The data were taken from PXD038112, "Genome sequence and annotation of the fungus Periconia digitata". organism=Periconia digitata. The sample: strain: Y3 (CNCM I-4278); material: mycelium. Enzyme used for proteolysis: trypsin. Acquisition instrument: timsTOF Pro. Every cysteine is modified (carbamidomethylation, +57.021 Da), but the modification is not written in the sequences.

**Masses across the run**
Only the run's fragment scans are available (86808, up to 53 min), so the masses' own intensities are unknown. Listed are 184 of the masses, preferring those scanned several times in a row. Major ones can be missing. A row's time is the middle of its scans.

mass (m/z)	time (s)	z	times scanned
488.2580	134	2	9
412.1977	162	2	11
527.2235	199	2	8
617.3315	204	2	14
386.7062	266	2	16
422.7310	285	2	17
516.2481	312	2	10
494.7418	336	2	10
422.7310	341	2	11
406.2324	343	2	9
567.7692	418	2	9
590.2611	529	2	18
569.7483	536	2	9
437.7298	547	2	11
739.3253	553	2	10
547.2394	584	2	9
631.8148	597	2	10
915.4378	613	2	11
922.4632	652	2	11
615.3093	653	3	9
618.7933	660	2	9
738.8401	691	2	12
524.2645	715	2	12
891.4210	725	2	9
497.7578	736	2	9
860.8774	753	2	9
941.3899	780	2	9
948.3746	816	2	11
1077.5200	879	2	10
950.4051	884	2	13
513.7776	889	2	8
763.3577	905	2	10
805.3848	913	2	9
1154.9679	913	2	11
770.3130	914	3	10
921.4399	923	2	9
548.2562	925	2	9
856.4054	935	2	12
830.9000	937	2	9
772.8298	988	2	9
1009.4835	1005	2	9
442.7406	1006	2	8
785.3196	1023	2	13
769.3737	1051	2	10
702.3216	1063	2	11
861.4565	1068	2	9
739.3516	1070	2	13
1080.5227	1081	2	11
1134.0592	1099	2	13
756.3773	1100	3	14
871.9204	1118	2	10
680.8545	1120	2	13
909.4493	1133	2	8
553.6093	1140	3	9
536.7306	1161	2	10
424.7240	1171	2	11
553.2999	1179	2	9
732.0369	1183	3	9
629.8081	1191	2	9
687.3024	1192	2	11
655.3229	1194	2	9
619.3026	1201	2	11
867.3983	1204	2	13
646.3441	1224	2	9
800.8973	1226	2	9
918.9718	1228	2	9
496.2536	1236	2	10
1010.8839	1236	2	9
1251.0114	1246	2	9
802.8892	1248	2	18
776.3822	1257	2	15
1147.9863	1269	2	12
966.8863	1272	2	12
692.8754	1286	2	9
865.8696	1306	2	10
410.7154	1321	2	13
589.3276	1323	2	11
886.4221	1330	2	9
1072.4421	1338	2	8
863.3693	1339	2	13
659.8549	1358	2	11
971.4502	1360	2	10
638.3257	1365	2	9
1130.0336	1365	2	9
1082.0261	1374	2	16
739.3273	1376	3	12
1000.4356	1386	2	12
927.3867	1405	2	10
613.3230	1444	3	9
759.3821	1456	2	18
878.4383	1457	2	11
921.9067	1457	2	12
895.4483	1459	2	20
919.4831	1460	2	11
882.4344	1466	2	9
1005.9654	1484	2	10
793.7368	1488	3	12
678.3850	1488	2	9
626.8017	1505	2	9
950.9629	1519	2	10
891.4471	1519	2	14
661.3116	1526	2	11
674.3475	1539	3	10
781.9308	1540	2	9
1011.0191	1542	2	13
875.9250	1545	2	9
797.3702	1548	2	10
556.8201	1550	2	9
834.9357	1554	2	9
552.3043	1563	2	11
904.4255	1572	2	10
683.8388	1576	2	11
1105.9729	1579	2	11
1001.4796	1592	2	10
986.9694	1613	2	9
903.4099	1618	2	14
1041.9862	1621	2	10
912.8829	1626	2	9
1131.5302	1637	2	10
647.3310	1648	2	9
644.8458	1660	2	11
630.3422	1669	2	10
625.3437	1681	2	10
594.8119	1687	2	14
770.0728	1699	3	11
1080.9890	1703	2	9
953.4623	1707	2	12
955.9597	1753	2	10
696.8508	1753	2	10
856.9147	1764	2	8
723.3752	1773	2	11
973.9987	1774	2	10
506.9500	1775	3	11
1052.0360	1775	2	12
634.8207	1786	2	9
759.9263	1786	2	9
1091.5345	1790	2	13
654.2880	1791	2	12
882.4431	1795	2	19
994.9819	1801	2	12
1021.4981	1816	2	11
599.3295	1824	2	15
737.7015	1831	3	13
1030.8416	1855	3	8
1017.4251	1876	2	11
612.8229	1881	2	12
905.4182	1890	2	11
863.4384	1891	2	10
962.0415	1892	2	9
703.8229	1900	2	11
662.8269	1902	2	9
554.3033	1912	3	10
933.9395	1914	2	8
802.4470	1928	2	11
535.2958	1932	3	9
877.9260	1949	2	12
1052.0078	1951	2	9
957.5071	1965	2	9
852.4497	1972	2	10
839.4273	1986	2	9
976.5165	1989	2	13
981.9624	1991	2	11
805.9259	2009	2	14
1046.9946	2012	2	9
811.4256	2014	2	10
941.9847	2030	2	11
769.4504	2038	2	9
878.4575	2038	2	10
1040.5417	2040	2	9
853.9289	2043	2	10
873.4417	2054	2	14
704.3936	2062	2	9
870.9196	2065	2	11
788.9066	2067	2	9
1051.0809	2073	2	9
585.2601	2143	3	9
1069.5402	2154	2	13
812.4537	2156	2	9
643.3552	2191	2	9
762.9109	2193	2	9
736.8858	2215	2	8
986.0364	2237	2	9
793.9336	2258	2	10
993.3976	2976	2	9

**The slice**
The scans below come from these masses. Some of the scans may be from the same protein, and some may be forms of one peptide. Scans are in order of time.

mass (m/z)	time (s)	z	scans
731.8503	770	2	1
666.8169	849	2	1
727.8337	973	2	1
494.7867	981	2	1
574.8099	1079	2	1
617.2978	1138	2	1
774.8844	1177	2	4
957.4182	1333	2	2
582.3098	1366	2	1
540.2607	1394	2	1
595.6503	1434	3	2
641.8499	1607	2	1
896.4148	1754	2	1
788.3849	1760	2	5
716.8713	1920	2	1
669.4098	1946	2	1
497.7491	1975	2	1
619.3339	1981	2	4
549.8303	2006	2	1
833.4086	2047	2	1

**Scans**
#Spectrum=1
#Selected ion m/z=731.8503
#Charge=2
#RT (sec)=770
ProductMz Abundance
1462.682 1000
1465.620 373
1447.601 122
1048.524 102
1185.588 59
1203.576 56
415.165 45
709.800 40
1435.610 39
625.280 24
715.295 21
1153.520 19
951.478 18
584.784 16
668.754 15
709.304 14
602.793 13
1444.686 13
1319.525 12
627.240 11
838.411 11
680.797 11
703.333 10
What each peak is: y(5) at 625.280, y(8) at 951.478, y(9) at 1048.524, y(10) at 1185.588, y(12)++ at 703.333, b(4) at 415.165, b(8) at 838.411, b(11) at 1153.520, y(10)-NH3++ at 584.784, p at 1462.682
Shortlist:
* GGYHPVQVGEEYK, 0.90

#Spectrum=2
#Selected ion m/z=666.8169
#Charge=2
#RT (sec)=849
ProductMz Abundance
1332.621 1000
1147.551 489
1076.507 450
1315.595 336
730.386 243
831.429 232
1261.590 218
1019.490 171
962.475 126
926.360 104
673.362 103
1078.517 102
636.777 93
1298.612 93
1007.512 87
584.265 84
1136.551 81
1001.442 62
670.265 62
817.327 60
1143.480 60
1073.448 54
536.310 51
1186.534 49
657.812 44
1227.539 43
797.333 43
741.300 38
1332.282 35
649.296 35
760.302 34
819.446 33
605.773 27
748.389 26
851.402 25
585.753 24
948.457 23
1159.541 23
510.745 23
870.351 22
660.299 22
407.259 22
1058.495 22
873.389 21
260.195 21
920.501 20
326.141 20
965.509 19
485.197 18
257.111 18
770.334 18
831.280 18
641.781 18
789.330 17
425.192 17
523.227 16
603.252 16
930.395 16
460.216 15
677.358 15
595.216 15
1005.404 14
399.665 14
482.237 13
What each peak is: y(2) at 260.195, y(3) at 407.259, y(4) at 536.310, y(5) at 673.362, y(6) at 730.386, y(7) at 831.429, y(8) at 962.475, y(9) at 1019.490, y(10) at 1076.507, y(11) at 1147.551, y(12) at 1261.590, b(7) at 603.252, b(9) at 797.333, b(10) at 926.360, b(11) at 1073.448, b(12) at 1186.534, y(10)-H2O at 1058.495, p-H2O++ at 657.812, p at 1332.621
Shortlist:
* ANAGGMTGHEFLK, 0.99

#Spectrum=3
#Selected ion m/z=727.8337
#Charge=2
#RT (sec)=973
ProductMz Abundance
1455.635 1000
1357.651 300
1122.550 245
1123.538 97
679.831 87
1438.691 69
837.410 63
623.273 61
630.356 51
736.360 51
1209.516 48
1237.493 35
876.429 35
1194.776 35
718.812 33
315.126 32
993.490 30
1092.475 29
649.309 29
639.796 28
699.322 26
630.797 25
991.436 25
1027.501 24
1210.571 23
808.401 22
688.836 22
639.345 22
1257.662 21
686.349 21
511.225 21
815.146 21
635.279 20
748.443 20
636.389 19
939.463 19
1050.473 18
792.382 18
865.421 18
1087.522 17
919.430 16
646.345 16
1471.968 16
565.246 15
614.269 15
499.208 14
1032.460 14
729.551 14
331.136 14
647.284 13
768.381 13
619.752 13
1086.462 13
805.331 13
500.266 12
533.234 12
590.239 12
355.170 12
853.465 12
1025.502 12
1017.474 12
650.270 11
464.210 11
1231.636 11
What each peak is: y(5) at 623.273, y(6) at 736.360, y(7) at 837.410, y(9) at 1025.502, y(10) at 1122.550, y(13)++ at 699.322, b(10) at 919.430, b(11) at 1050.473, y(12)-H2O++ at 639.796, b(4)-H2O at 315.126, b(6)-H2O at 499.208, b(11)-H2O at 1032.460
Shortlist:
* GTSSPSTTLSMTER, 0.99

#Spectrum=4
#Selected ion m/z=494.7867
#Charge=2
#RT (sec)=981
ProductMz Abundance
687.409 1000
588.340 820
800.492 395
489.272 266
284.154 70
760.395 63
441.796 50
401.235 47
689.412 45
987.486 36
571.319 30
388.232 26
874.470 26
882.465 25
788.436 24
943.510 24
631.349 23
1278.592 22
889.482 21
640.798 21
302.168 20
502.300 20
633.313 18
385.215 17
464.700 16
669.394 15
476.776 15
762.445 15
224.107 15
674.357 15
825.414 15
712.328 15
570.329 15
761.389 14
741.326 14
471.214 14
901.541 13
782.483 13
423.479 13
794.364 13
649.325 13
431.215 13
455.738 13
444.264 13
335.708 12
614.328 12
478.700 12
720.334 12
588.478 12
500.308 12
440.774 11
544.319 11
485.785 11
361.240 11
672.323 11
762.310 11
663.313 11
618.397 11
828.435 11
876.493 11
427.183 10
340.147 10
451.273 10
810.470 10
What each peak is: y(3) at 388.232, y(4) at 489.272, y(5) at 588.340, y(6) at 687.409, y(7) at 800.492, y(8) at 901.541, y(8)++ at 451.273, b(3) at 302.168, b(4) at 401.235, b(5) at 500.308, y(5)-H2O at 570.329, y(5)-NH3 at 571.319, y(6)-H2O at 669.394, y(7)-H2O at 782.483, b(3)-H2O at 284.154, p-H2O++ at 485.785
Shortlist:
* STIVVTVNR, 0.99

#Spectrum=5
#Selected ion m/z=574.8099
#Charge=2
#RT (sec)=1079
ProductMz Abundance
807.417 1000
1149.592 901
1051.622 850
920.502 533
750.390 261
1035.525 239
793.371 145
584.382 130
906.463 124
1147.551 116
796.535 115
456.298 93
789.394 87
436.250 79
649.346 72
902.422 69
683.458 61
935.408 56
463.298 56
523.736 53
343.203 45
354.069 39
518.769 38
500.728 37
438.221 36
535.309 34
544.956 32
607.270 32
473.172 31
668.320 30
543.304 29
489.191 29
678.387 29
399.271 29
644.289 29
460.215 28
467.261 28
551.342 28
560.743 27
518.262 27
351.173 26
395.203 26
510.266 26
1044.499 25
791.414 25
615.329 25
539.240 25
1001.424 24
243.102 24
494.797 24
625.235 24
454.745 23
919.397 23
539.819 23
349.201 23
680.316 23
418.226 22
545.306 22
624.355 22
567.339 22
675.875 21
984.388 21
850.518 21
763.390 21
What each peak is: y(3) at 349.201, y(5) at 535.309, y(6) at 649.346, y(7) at 750.390, y(8) at 807.417, y(9) at 920.502, y(10) at 1035.525, y(10)++ at 518.262, y(4)-H2O at 418.226, y(8)-H2O at 789.394, y(8)-H2O++ at 395.203
Shortlist:
* LDIGTNVSTTK, 0.99

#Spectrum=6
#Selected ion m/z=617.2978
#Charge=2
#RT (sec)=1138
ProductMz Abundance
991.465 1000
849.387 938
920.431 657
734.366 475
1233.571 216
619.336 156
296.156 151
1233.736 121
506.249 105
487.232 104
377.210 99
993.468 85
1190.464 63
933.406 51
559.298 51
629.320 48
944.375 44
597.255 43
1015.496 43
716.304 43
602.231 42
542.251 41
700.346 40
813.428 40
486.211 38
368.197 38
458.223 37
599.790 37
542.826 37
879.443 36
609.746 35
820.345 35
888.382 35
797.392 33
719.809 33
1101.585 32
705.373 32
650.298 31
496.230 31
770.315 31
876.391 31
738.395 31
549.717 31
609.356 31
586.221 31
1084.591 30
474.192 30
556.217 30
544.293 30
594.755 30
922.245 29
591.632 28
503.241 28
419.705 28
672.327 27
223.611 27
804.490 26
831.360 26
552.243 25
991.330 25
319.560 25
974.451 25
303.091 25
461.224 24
What each peak is: y(3) at 377.210, y(4) at 506.249, y(5) at 619.336, y(6) at 734.366, y(7) at 849.387, y(8) at 920.431, y(9) at 991.465, y(9)++ at 496.230, y(9)-NH3 at 974.451, y(9)-H2O++ at 487.232, b(3)-H2O at 296.156, b(6)-H2O at 597.255
Shortlist:
* ELAADDLETTR, 0.99

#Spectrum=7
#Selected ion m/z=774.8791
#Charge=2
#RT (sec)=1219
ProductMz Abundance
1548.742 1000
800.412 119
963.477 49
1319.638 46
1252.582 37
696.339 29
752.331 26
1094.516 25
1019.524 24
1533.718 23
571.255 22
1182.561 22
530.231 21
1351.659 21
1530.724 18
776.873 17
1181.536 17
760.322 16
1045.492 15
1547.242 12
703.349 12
What each peak is: y(9) at 1019.524, y(11) at 1319.638, b(5) at 530.231, b(7) at 760.322, b(10) at 1045.492, p at 1548.742
Shortlist:
* SAAHYTETALDEIK, 0.90

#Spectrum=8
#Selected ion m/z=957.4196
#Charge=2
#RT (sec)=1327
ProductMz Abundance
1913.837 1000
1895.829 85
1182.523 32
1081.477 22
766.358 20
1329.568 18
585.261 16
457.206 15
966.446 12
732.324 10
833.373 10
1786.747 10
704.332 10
What each peak is: y(7) at 766.358, y(9) at 966.446, y(10) at 1081.477, y(11) at 1182.523, y(12) at 1329.568, b(6) at 457.206, b(7) at 585.261, b(8) at 732.324, b(9) at 833.373, a(8) at 704.332, p at 1913.837
Shortlist:
* GAGAEAQFTDEAYEQAGAK, 0.90

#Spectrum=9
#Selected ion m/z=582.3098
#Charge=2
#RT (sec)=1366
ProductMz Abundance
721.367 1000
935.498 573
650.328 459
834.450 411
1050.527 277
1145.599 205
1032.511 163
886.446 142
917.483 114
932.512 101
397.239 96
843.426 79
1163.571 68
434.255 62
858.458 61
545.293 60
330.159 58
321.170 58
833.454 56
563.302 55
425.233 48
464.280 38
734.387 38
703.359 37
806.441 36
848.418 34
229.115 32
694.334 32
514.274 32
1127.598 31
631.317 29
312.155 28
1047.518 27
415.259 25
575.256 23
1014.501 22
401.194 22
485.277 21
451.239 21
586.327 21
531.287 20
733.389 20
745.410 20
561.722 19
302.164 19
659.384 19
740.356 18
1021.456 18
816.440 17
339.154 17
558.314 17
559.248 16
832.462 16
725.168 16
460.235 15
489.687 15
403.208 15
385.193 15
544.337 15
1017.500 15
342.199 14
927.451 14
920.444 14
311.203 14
What each peak is: y(3) at 321.170, y(4) at 434.255, y(5) at 563.302, y(6) at 650.328, y(7) at 721.367, y(8) at 834.450, y(9) at 935.498, y(10) at 1050.527, b(2) at 229.115, b(3) at 330.159, b(5) at 514.274, b(8) at 843.426, b(10) at 1017.500, y(5)-H2O at 545.293, y(7)-H2O at 703.359, y(8)-H2O at 816.440, y(9)-H2O at 917.483, y(10)-H2O at 1032.511, b(3)-H2O at 312.155, b(4)-H2O at 425.233, a(3) at 302.164
Shortlist:
* LDTLASEISSK, 0.99

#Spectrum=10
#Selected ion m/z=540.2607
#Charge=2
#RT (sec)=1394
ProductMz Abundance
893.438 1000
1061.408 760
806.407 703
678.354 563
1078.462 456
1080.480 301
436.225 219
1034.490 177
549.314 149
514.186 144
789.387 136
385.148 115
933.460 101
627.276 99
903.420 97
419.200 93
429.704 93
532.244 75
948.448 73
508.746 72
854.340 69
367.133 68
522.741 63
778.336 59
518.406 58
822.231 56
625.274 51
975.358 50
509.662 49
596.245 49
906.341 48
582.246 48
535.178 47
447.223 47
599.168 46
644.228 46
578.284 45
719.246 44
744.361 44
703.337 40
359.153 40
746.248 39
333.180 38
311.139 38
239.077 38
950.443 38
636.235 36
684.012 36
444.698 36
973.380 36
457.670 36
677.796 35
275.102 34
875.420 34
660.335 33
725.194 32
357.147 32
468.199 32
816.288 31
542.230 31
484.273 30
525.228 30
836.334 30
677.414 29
What each peak is: y(3) at 436.225, y(4) at 549.314, y(5) at 678.354, y(6) at 806.407, y(7) at 893.438, y(7)++ at 447.223, y(3)-NH3 at 419.200, y(5)-H2O at 660.335, y(6)-NH3 at 789.387, y(7)-H2O at 875.420, b(3)-NH3 at 385.148, b(4)-NH3 at 514.186, b(5)-NH3 at 627.276
Shortlist:
* WSQEIFNR, 0.99

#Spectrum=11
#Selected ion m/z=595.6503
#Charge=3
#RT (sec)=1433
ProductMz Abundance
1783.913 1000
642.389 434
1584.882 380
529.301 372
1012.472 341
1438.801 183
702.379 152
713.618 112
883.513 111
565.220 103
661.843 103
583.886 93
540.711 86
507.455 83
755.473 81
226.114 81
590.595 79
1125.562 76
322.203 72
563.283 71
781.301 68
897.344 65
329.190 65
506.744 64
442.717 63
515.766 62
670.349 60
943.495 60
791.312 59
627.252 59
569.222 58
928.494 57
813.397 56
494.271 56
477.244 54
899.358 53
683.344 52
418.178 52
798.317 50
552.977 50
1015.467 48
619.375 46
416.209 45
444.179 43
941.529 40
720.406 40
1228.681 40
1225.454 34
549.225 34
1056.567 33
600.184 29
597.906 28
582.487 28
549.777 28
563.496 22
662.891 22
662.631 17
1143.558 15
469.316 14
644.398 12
What each peak is: y(3) at 329.190, y(5) at 529.301, y(6) at 642.389, y(7) at 755.473, y(8) at 883.513, y(14) at 1584.882, b(5) at 549.225, b(10) at 1143.558, b(4)-H2O at 444.179, b(8)-H2O++ at 442.717, b(9)-H2O at 1012.472, b(9)-H2O++ at 506.744, b(10)-H2O at 1125.562, b(10)-H2O++ at 563.283, b(12)-H2O++ at 670.349, int FNSK at 477.244
Shortlist:
* EAFNSKPQQIITVPGR, 0.90

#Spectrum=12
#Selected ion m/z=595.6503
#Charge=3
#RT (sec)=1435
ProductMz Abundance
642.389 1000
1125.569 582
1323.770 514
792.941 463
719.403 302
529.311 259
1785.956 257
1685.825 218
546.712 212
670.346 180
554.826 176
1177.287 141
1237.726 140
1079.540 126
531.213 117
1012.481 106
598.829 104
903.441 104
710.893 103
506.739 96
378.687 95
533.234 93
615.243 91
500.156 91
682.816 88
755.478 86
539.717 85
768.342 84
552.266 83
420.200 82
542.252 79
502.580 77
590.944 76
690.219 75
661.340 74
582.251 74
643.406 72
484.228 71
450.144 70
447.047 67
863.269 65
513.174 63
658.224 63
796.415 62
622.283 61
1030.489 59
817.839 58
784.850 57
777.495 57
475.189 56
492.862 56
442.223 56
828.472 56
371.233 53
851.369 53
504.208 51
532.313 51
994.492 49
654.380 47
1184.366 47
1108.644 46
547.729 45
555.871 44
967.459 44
The same precursor as scan 11 and at about the same time. The peaks in common include that scan's y(5), y(6) and y(7).
What each peak is: y(5) at 529.311, y(6) at 642.389, y(7) at 755.478, y(10) at 1108.644, y(10)++ at 554.826, y(12) at 1323.770, y(13)++ at 719.403, y(14)++ at 792.941, y(15)++ at 828.472, b(9) at 1030.489, y(13)-NH3++ at 710.893, b(5)-H2O at 531.213, b(7)-H2O++ at 378.687, b(9)-H2O at 1012.481, b(9)-H2O++ at 506.739, b(10)-H2O at 1125.569, b(12)-H2O++ at 670.346
Shortlist:
* EAFNSKPQQIITVPGR, 0.99

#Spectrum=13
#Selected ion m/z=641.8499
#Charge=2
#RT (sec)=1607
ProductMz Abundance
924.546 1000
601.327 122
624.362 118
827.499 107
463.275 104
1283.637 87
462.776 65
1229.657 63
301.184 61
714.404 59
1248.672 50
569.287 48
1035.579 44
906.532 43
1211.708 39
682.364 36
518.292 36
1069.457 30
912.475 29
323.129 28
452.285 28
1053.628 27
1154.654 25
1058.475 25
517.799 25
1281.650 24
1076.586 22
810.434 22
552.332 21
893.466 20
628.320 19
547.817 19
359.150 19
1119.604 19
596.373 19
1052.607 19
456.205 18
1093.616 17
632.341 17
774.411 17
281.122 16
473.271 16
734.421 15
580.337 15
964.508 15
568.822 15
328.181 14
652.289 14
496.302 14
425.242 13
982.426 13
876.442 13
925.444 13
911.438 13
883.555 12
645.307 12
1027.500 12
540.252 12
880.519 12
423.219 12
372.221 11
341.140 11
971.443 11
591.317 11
What each peak is: y(3) at 301.184, y(4) at 372.221, y(5) at 473.271, y(6) at 601.327, y(7) at 714.404, y(8) at 827.499, y(9) at 924.546, y(9)++ at 462.776, y(10) at 1052.607, b(3) at 359.150, b(4) at 456.205, b(5) at 569.287, b(6) at 682.364, b(7) at 810.434, y(9)-H2O at 906.532, y(10)-NH3 at 1035.579, y(10)-H2O++ at 517.799, y(10)-NH3++ at 518.292, y(11)-NH3++ at 568.822, b(3)-H2O at 341.140, b(8)-H2O at 893.466, b(9)-H2O at 964.508, int QPLL at 452.285, int PLLQTA at 624.362
Shortlist:
* (ac)-STQPLLQTAPGK, 0.99

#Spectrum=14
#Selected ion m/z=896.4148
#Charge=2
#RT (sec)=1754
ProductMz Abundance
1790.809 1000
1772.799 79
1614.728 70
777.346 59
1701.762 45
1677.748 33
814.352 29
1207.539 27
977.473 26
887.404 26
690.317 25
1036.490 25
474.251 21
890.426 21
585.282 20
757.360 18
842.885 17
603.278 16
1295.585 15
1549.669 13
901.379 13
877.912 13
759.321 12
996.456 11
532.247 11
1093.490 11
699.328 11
What each peak is: y(4) at 474.251, y(9) at 1036.490, y(8)-H2O at 890.426, p-H2O++ at 887.404
Shortlist:
* GGGAGELDVQDFATPETK, 0.60

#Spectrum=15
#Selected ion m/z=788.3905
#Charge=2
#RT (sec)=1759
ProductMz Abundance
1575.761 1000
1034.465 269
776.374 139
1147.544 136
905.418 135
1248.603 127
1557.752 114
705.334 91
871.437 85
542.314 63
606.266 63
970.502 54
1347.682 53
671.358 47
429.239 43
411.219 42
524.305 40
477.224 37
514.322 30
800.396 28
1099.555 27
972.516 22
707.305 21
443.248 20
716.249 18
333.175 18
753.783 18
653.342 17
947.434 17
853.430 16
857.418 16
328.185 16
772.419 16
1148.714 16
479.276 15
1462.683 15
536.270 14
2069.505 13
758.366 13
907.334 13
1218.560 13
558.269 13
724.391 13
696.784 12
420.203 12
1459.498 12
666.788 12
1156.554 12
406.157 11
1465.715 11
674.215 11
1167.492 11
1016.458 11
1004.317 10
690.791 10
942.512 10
What each peak is: y(3) at 333.175, y(4) at 420.203, y(5) at 477.224, y(6) at 606.266, y(7) at 705.334, y(8) at 776.374, y(9) at 905.418, y(10) at 1034.465, y(11) at 1147.544, y(12) at 1248.603, y(13) at 1347.682, y(14) at 1462.683, b(3) at 328.185, b(4) at 429.239, b(5) at 542.314, b(6) at 671.358, b(7) at 800.396, b(8) at 871.437, b(9) at 970.502, b(10) at 1099.555, b(11) at 1156.554, y(8)-H2O at 758.366, y(10)-H2O at 1016.458, b(4)-H2O at 411.219, b(5)-H2O at 524.305, b(6)-H2O at 653.342, b(8)-H2O at 853.430, a(5) at 514.322, a(9) at 942.512, p at 1575.761, int VTLE at 443.248
Shortlist:
* IDVTLEEAVEGSGEK, 0.99

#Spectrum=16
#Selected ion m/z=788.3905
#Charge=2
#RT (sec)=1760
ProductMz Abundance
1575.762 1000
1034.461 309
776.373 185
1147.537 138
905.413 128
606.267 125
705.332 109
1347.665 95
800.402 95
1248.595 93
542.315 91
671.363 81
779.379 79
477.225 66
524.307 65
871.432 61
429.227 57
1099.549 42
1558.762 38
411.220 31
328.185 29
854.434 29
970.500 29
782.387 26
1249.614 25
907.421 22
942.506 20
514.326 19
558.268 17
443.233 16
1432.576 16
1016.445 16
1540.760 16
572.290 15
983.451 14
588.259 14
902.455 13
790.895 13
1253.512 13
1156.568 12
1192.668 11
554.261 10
Same precursor as scan 15 and at about the same time. The peaks in common include that scan's y(6), y(7), y(8), y(9), y(10), y(11), y(12) and y(13).
What each peak is: y(5) at 477.225, y(6) at 606.267, y(7) at 705.332, y(8) at 776.373, y(9) at 905.413, y(10) at 1034.461, y(11) at 1147.537, y(12) at 1248.595, y(13) at 1347.665, b(3) at 328.185, b(4) at 429.227, b(5) at 542.315, b(6) at 671.363, b(7) at 800.402, b(8) at 871.432, b(9) at 970.500, b(10) at 1099.549, b(11) at 1156.568, y(6)-H2O at 588.259, y(10)-H2O at 1016.445, b(4)-H2O at 411.220, b(5)-H2O at 524.307, b(7)-H2O at 782.387, a(9) at 942.506, p-H2O++ at 779.379, p at 1575.762
Shortlist:
* IDVTLEEAVEGSGEK, 0.99

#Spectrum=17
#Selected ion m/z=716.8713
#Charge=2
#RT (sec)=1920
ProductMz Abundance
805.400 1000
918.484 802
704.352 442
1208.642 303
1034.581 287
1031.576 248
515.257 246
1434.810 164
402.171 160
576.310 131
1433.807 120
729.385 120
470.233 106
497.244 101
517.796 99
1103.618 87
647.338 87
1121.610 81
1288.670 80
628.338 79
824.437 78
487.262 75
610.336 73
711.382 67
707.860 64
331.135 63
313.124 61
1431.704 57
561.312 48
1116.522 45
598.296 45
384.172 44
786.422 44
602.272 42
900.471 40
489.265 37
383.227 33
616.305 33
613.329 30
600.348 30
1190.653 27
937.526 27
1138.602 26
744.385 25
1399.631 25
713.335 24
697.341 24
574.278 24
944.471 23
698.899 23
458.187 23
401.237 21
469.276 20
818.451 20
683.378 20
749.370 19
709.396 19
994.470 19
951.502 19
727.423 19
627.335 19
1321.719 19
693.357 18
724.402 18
What each peak is: y(5) at 489.265, y(6) at 576.310, y(7) at 647.338, y(8) at 704.352, y(9) at 805.400, y(10) at 918.484, y(11) at 1031.576, y(13) at 1288.670, b(3) at 331.135, b(4) at 402.171, b(5) at 515.257, b(6) at 628.338, b(7) at 729.385, b(8) at 786.422, b(10) at 944.471, b(12) at 1116.522, y(10)-H2O at 900.471, b(3)-H2O at 313.124, b(4)-H2O at 384.172, b(5)-H2O at 497.244, b(6)-H2O at 610.336, b(7)-H2O at 711.382, a(5) at 487.262, a(6) at 600.348, p-H2O++ at 707.860
Shortlist:
* GSWALITGASDGIGK, 0.99

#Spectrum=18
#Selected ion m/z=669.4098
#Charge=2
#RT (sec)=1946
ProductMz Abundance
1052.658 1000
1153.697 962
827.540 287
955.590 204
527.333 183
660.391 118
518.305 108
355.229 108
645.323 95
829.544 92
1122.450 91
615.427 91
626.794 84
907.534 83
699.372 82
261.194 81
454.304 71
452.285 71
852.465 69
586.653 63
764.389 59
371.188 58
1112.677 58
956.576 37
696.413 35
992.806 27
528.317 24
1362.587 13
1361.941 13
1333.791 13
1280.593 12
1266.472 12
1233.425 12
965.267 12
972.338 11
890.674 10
What each peak is: y(7) at 827.540, y(8) at 955.590, y(9) at 1052.658, y(10) at 1153.697, b(8) at 852.465, y(9)-NH3++ at 518.305, int VQLL at 454.304
Shortlist:
* AITPQNVQLLLK, 0.85

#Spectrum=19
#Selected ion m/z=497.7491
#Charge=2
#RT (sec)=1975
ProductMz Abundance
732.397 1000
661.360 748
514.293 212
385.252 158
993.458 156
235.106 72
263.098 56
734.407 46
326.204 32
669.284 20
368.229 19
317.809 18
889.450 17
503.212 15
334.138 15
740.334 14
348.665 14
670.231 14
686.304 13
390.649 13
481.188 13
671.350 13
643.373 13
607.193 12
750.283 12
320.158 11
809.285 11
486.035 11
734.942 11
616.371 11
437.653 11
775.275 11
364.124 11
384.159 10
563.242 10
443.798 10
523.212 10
What each peak is: y(3) at 385.252, y(4) at 514.293, y(5) at 661.360, y(6) at 732.397, b(2) at 263.098, b(3) at 334.138, y(3)-NH3 at 368.229, a(2) at 235.106
Shortlist:
* DFAFEPLR, 0.99

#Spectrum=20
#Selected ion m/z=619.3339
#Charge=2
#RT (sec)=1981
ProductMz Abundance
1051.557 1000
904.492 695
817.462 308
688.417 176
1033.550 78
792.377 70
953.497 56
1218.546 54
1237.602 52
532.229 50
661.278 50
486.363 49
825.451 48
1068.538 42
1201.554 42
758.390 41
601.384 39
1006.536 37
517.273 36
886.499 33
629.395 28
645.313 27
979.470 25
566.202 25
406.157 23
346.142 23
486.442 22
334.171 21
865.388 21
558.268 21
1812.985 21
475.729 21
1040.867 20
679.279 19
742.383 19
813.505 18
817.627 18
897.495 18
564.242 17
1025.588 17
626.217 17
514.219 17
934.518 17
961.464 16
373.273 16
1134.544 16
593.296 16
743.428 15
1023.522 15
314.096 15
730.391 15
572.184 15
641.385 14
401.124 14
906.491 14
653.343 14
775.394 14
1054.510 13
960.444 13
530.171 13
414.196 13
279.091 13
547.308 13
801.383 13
What each peak is: y(3) at 373.273, y(4) at 486.363, y(5) at 601.384, y(6) at 688.417, y(7) at 817.462, y(8) at 904.492, y(9) at 1051.557, b(3) at 334.171, b(8) at 865.388, y(9)-H2O at 1033.550, y(9)-H2O++ at 517.273, b(5)-H2O at 532.229
Shortlist:
* SVFSESDILLK, 0.99

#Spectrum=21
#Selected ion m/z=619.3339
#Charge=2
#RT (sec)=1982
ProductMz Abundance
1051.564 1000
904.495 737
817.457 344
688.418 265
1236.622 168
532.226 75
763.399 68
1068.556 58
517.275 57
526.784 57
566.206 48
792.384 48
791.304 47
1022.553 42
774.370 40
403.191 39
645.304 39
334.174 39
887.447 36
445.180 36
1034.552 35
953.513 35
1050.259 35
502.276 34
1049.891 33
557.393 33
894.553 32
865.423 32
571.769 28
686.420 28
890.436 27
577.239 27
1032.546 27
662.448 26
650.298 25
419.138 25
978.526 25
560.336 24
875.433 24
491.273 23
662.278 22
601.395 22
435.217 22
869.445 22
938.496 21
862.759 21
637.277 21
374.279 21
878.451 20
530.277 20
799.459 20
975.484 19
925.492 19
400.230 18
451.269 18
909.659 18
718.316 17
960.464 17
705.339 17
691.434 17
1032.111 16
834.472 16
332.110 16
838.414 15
Same precursor as scan 20 and at about the same time. Shared peaks include that scan's b(3), y(5), y(6), y(7), y(8) and y(9).
What each peak is: y(5) at 601.395, y(6) at 688.418, y(7) at 817.457, y(8) at 904.495, y(9) at 1051.564, b(3) at 334.174, b(6) at 637.277, y(7)-H2O at 799.459, y(7)-H2O++ at 400.230, y(9)-NH3 at 1034.552, y(9)-H2O++ at 517.275, b(4)-H2O at 403.191, b(9)-H2O at 960.464, int SESD at 419.138
Shortlist:
* SVFSESDILLK, 0.99

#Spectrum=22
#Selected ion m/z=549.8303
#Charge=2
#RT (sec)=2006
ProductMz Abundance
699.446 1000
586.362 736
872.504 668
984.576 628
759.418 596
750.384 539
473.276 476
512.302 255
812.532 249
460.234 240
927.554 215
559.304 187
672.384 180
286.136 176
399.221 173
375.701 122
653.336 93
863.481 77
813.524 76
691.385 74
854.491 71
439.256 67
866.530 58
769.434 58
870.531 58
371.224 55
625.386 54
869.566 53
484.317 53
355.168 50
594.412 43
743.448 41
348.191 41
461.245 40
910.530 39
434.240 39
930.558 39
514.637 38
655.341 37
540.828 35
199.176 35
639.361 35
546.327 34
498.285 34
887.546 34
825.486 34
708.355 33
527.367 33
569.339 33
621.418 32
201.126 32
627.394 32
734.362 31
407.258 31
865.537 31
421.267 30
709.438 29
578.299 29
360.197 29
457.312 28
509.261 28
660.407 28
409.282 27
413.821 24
What each peak is: y(3) at 360.197, y(4) at 473.276, y(5) at 586.362, y(6) at 699.446, y(7) at 812.532, y(8) at 927.554, y(9) at 984.576, b(3) at 286.136, b(4) at 399.221, b(5) at 512.302, b(6) at 625.386, b(8) at 866.530, y(5)-NH3 at 569.339, y(8)-NH3 at 910.530, a(4) at 371.224
Shortlist:
* IGDLLILQGR as its M+1 isotope, 0.90

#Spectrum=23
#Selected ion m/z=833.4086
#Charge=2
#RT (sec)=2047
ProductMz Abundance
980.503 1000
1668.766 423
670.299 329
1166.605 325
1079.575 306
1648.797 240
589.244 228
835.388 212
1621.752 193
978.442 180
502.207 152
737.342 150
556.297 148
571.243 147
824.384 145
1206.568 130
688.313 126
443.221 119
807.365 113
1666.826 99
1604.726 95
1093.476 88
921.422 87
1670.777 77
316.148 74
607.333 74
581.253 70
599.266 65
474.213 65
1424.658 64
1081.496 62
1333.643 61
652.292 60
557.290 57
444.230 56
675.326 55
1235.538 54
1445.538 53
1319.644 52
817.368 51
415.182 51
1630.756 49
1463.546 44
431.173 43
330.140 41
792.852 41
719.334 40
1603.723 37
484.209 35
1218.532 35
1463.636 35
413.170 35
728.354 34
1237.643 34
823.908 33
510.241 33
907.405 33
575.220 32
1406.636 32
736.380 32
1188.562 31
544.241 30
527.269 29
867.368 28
What each peak is: none made
Shortlist: not identified

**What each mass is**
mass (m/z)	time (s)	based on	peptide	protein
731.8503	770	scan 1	GGYHPVQVGEEYK	non-specific serine/threonine protein kinase (A0A9W4XQL0)
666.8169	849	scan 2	ANAGGMTGHEFLK	non-specific serine/threonine protein kinase (A0A9W4XQL0)
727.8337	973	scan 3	GTSSPSTTLSMTER	non-specific serine/threonine protein kinase (A0A9W4XQL0)
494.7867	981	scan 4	STIVVTVNR	Very-long-chain 3-oxoacyl-CoA reductase (A0A9W4UNP2)
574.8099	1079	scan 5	LDIGTNVSTTK	Protein kinase domain-containing protein (A0A9W4UKR2)
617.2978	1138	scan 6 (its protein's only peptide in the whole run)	ELAADDLETTR	Prokaryotic-type class I peptide chain release factors domain-containing protein (A0A9W4XMQ7) (rests on one peptide)
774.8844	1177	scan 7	SAAHYTETALDEIK	non-specific serine/threonine protein kinase (A0A9W4XQL0)
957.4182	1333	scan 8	GAGAEAQFTDEAYEQAGAK	NAD(P) transhydrogenase, mitochondrial (A0A9W4XWI4)
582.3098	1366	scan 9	LDTLASEISSK	Very-long-chain 3-oxoacyl-CoA reductase (A0A9W4UNP2)
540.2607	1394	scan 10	WSQEIFNR	non-specific serine/threonine protein kinase (A0A9W4XQL0)
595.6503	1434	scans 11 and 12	EAFNSKPQQIITVPGR	phosphatidylinositol-3,4,5-trisphosphate 3-phosphatase (A0A9W4UDZ1)
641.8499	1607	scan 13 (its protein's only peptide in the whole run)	(ac)-STQPLLQTAPGK	DUF202 domain-containing protein (A0A9W4XS61) (rests on one peptide)
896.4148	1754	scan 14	GGGAGELDVQDFATPETK (uncertain)	Protein kinase domain-containing protein (A0A9W4UKR2), if the peptide is right
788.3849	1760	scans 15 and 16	IDVTLEEAVEGSGEK	ER membrane protein complex subunit 7 beta-sandwich domain-containing protein (A0A9W4XMY3)
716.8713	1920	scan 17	GSWALITGASDGIGK	Very-long-chain 3-oxoacyl-CoA reductase (A0A9W4UNP2)
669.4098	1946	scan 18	AITPQNVQLLLK	NAD(P) transhydrogenase, mitochondrial (A0A9W4XWI4)
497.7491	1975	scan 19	DFAFEPLR	ER membrane protein complex subunit 7 beta-sandwich domain-containing protein (A0A9W4XMY3)
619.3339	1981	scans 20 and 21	SVFSESDILLK	NAD(P) transhydrogenase, mitochondrial (A0A9W4XWI4)
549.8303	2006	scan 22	IGDLLILQGR as its M+1 isotope	Translation initiation factor 5A-like N-terminal domain-containing protein (A0A9W4UTE0)
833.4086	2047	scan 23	not assigned	-

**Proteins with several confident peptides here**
- Scans 1, 2, 3, 7 and 10: 5 peptides of non-specific serine/threonine protein kinase (PDIGIT_LOCUS13175, A0A9W4XQL0). These scans cover residues 100-112, 149-162, 329-342, 495-502 and 551-563 of its 595 residues.
- Scans 4, 9 and 17: 3 peptides of Very-long-chain 3-oxoacyl-CoA reductase (PDIGIT_LOCUS10686, A0A9W4UNP2). These scans cover residues 64-78, 101-111 and 313-321 of its 342 residues.
- Scans 8, 18, 20 and 21: 3 peptides of NAD(P) transhydrogenase, mitochondrial (PDIGIT_LOCUS14097, A0A9W4XWI4). These scans cover residues 136-147, 158-176 and 182-192 of its 1135 residues.
- Scans 15, 16 and 19: 2 peptides of ER membrane protein complex subunit 7 beta-sandwich domain-containing protein (PDIGIT_LOCUS3984, A0A9W4XMY3). These scans cover residues 99-121 of its 257 residues.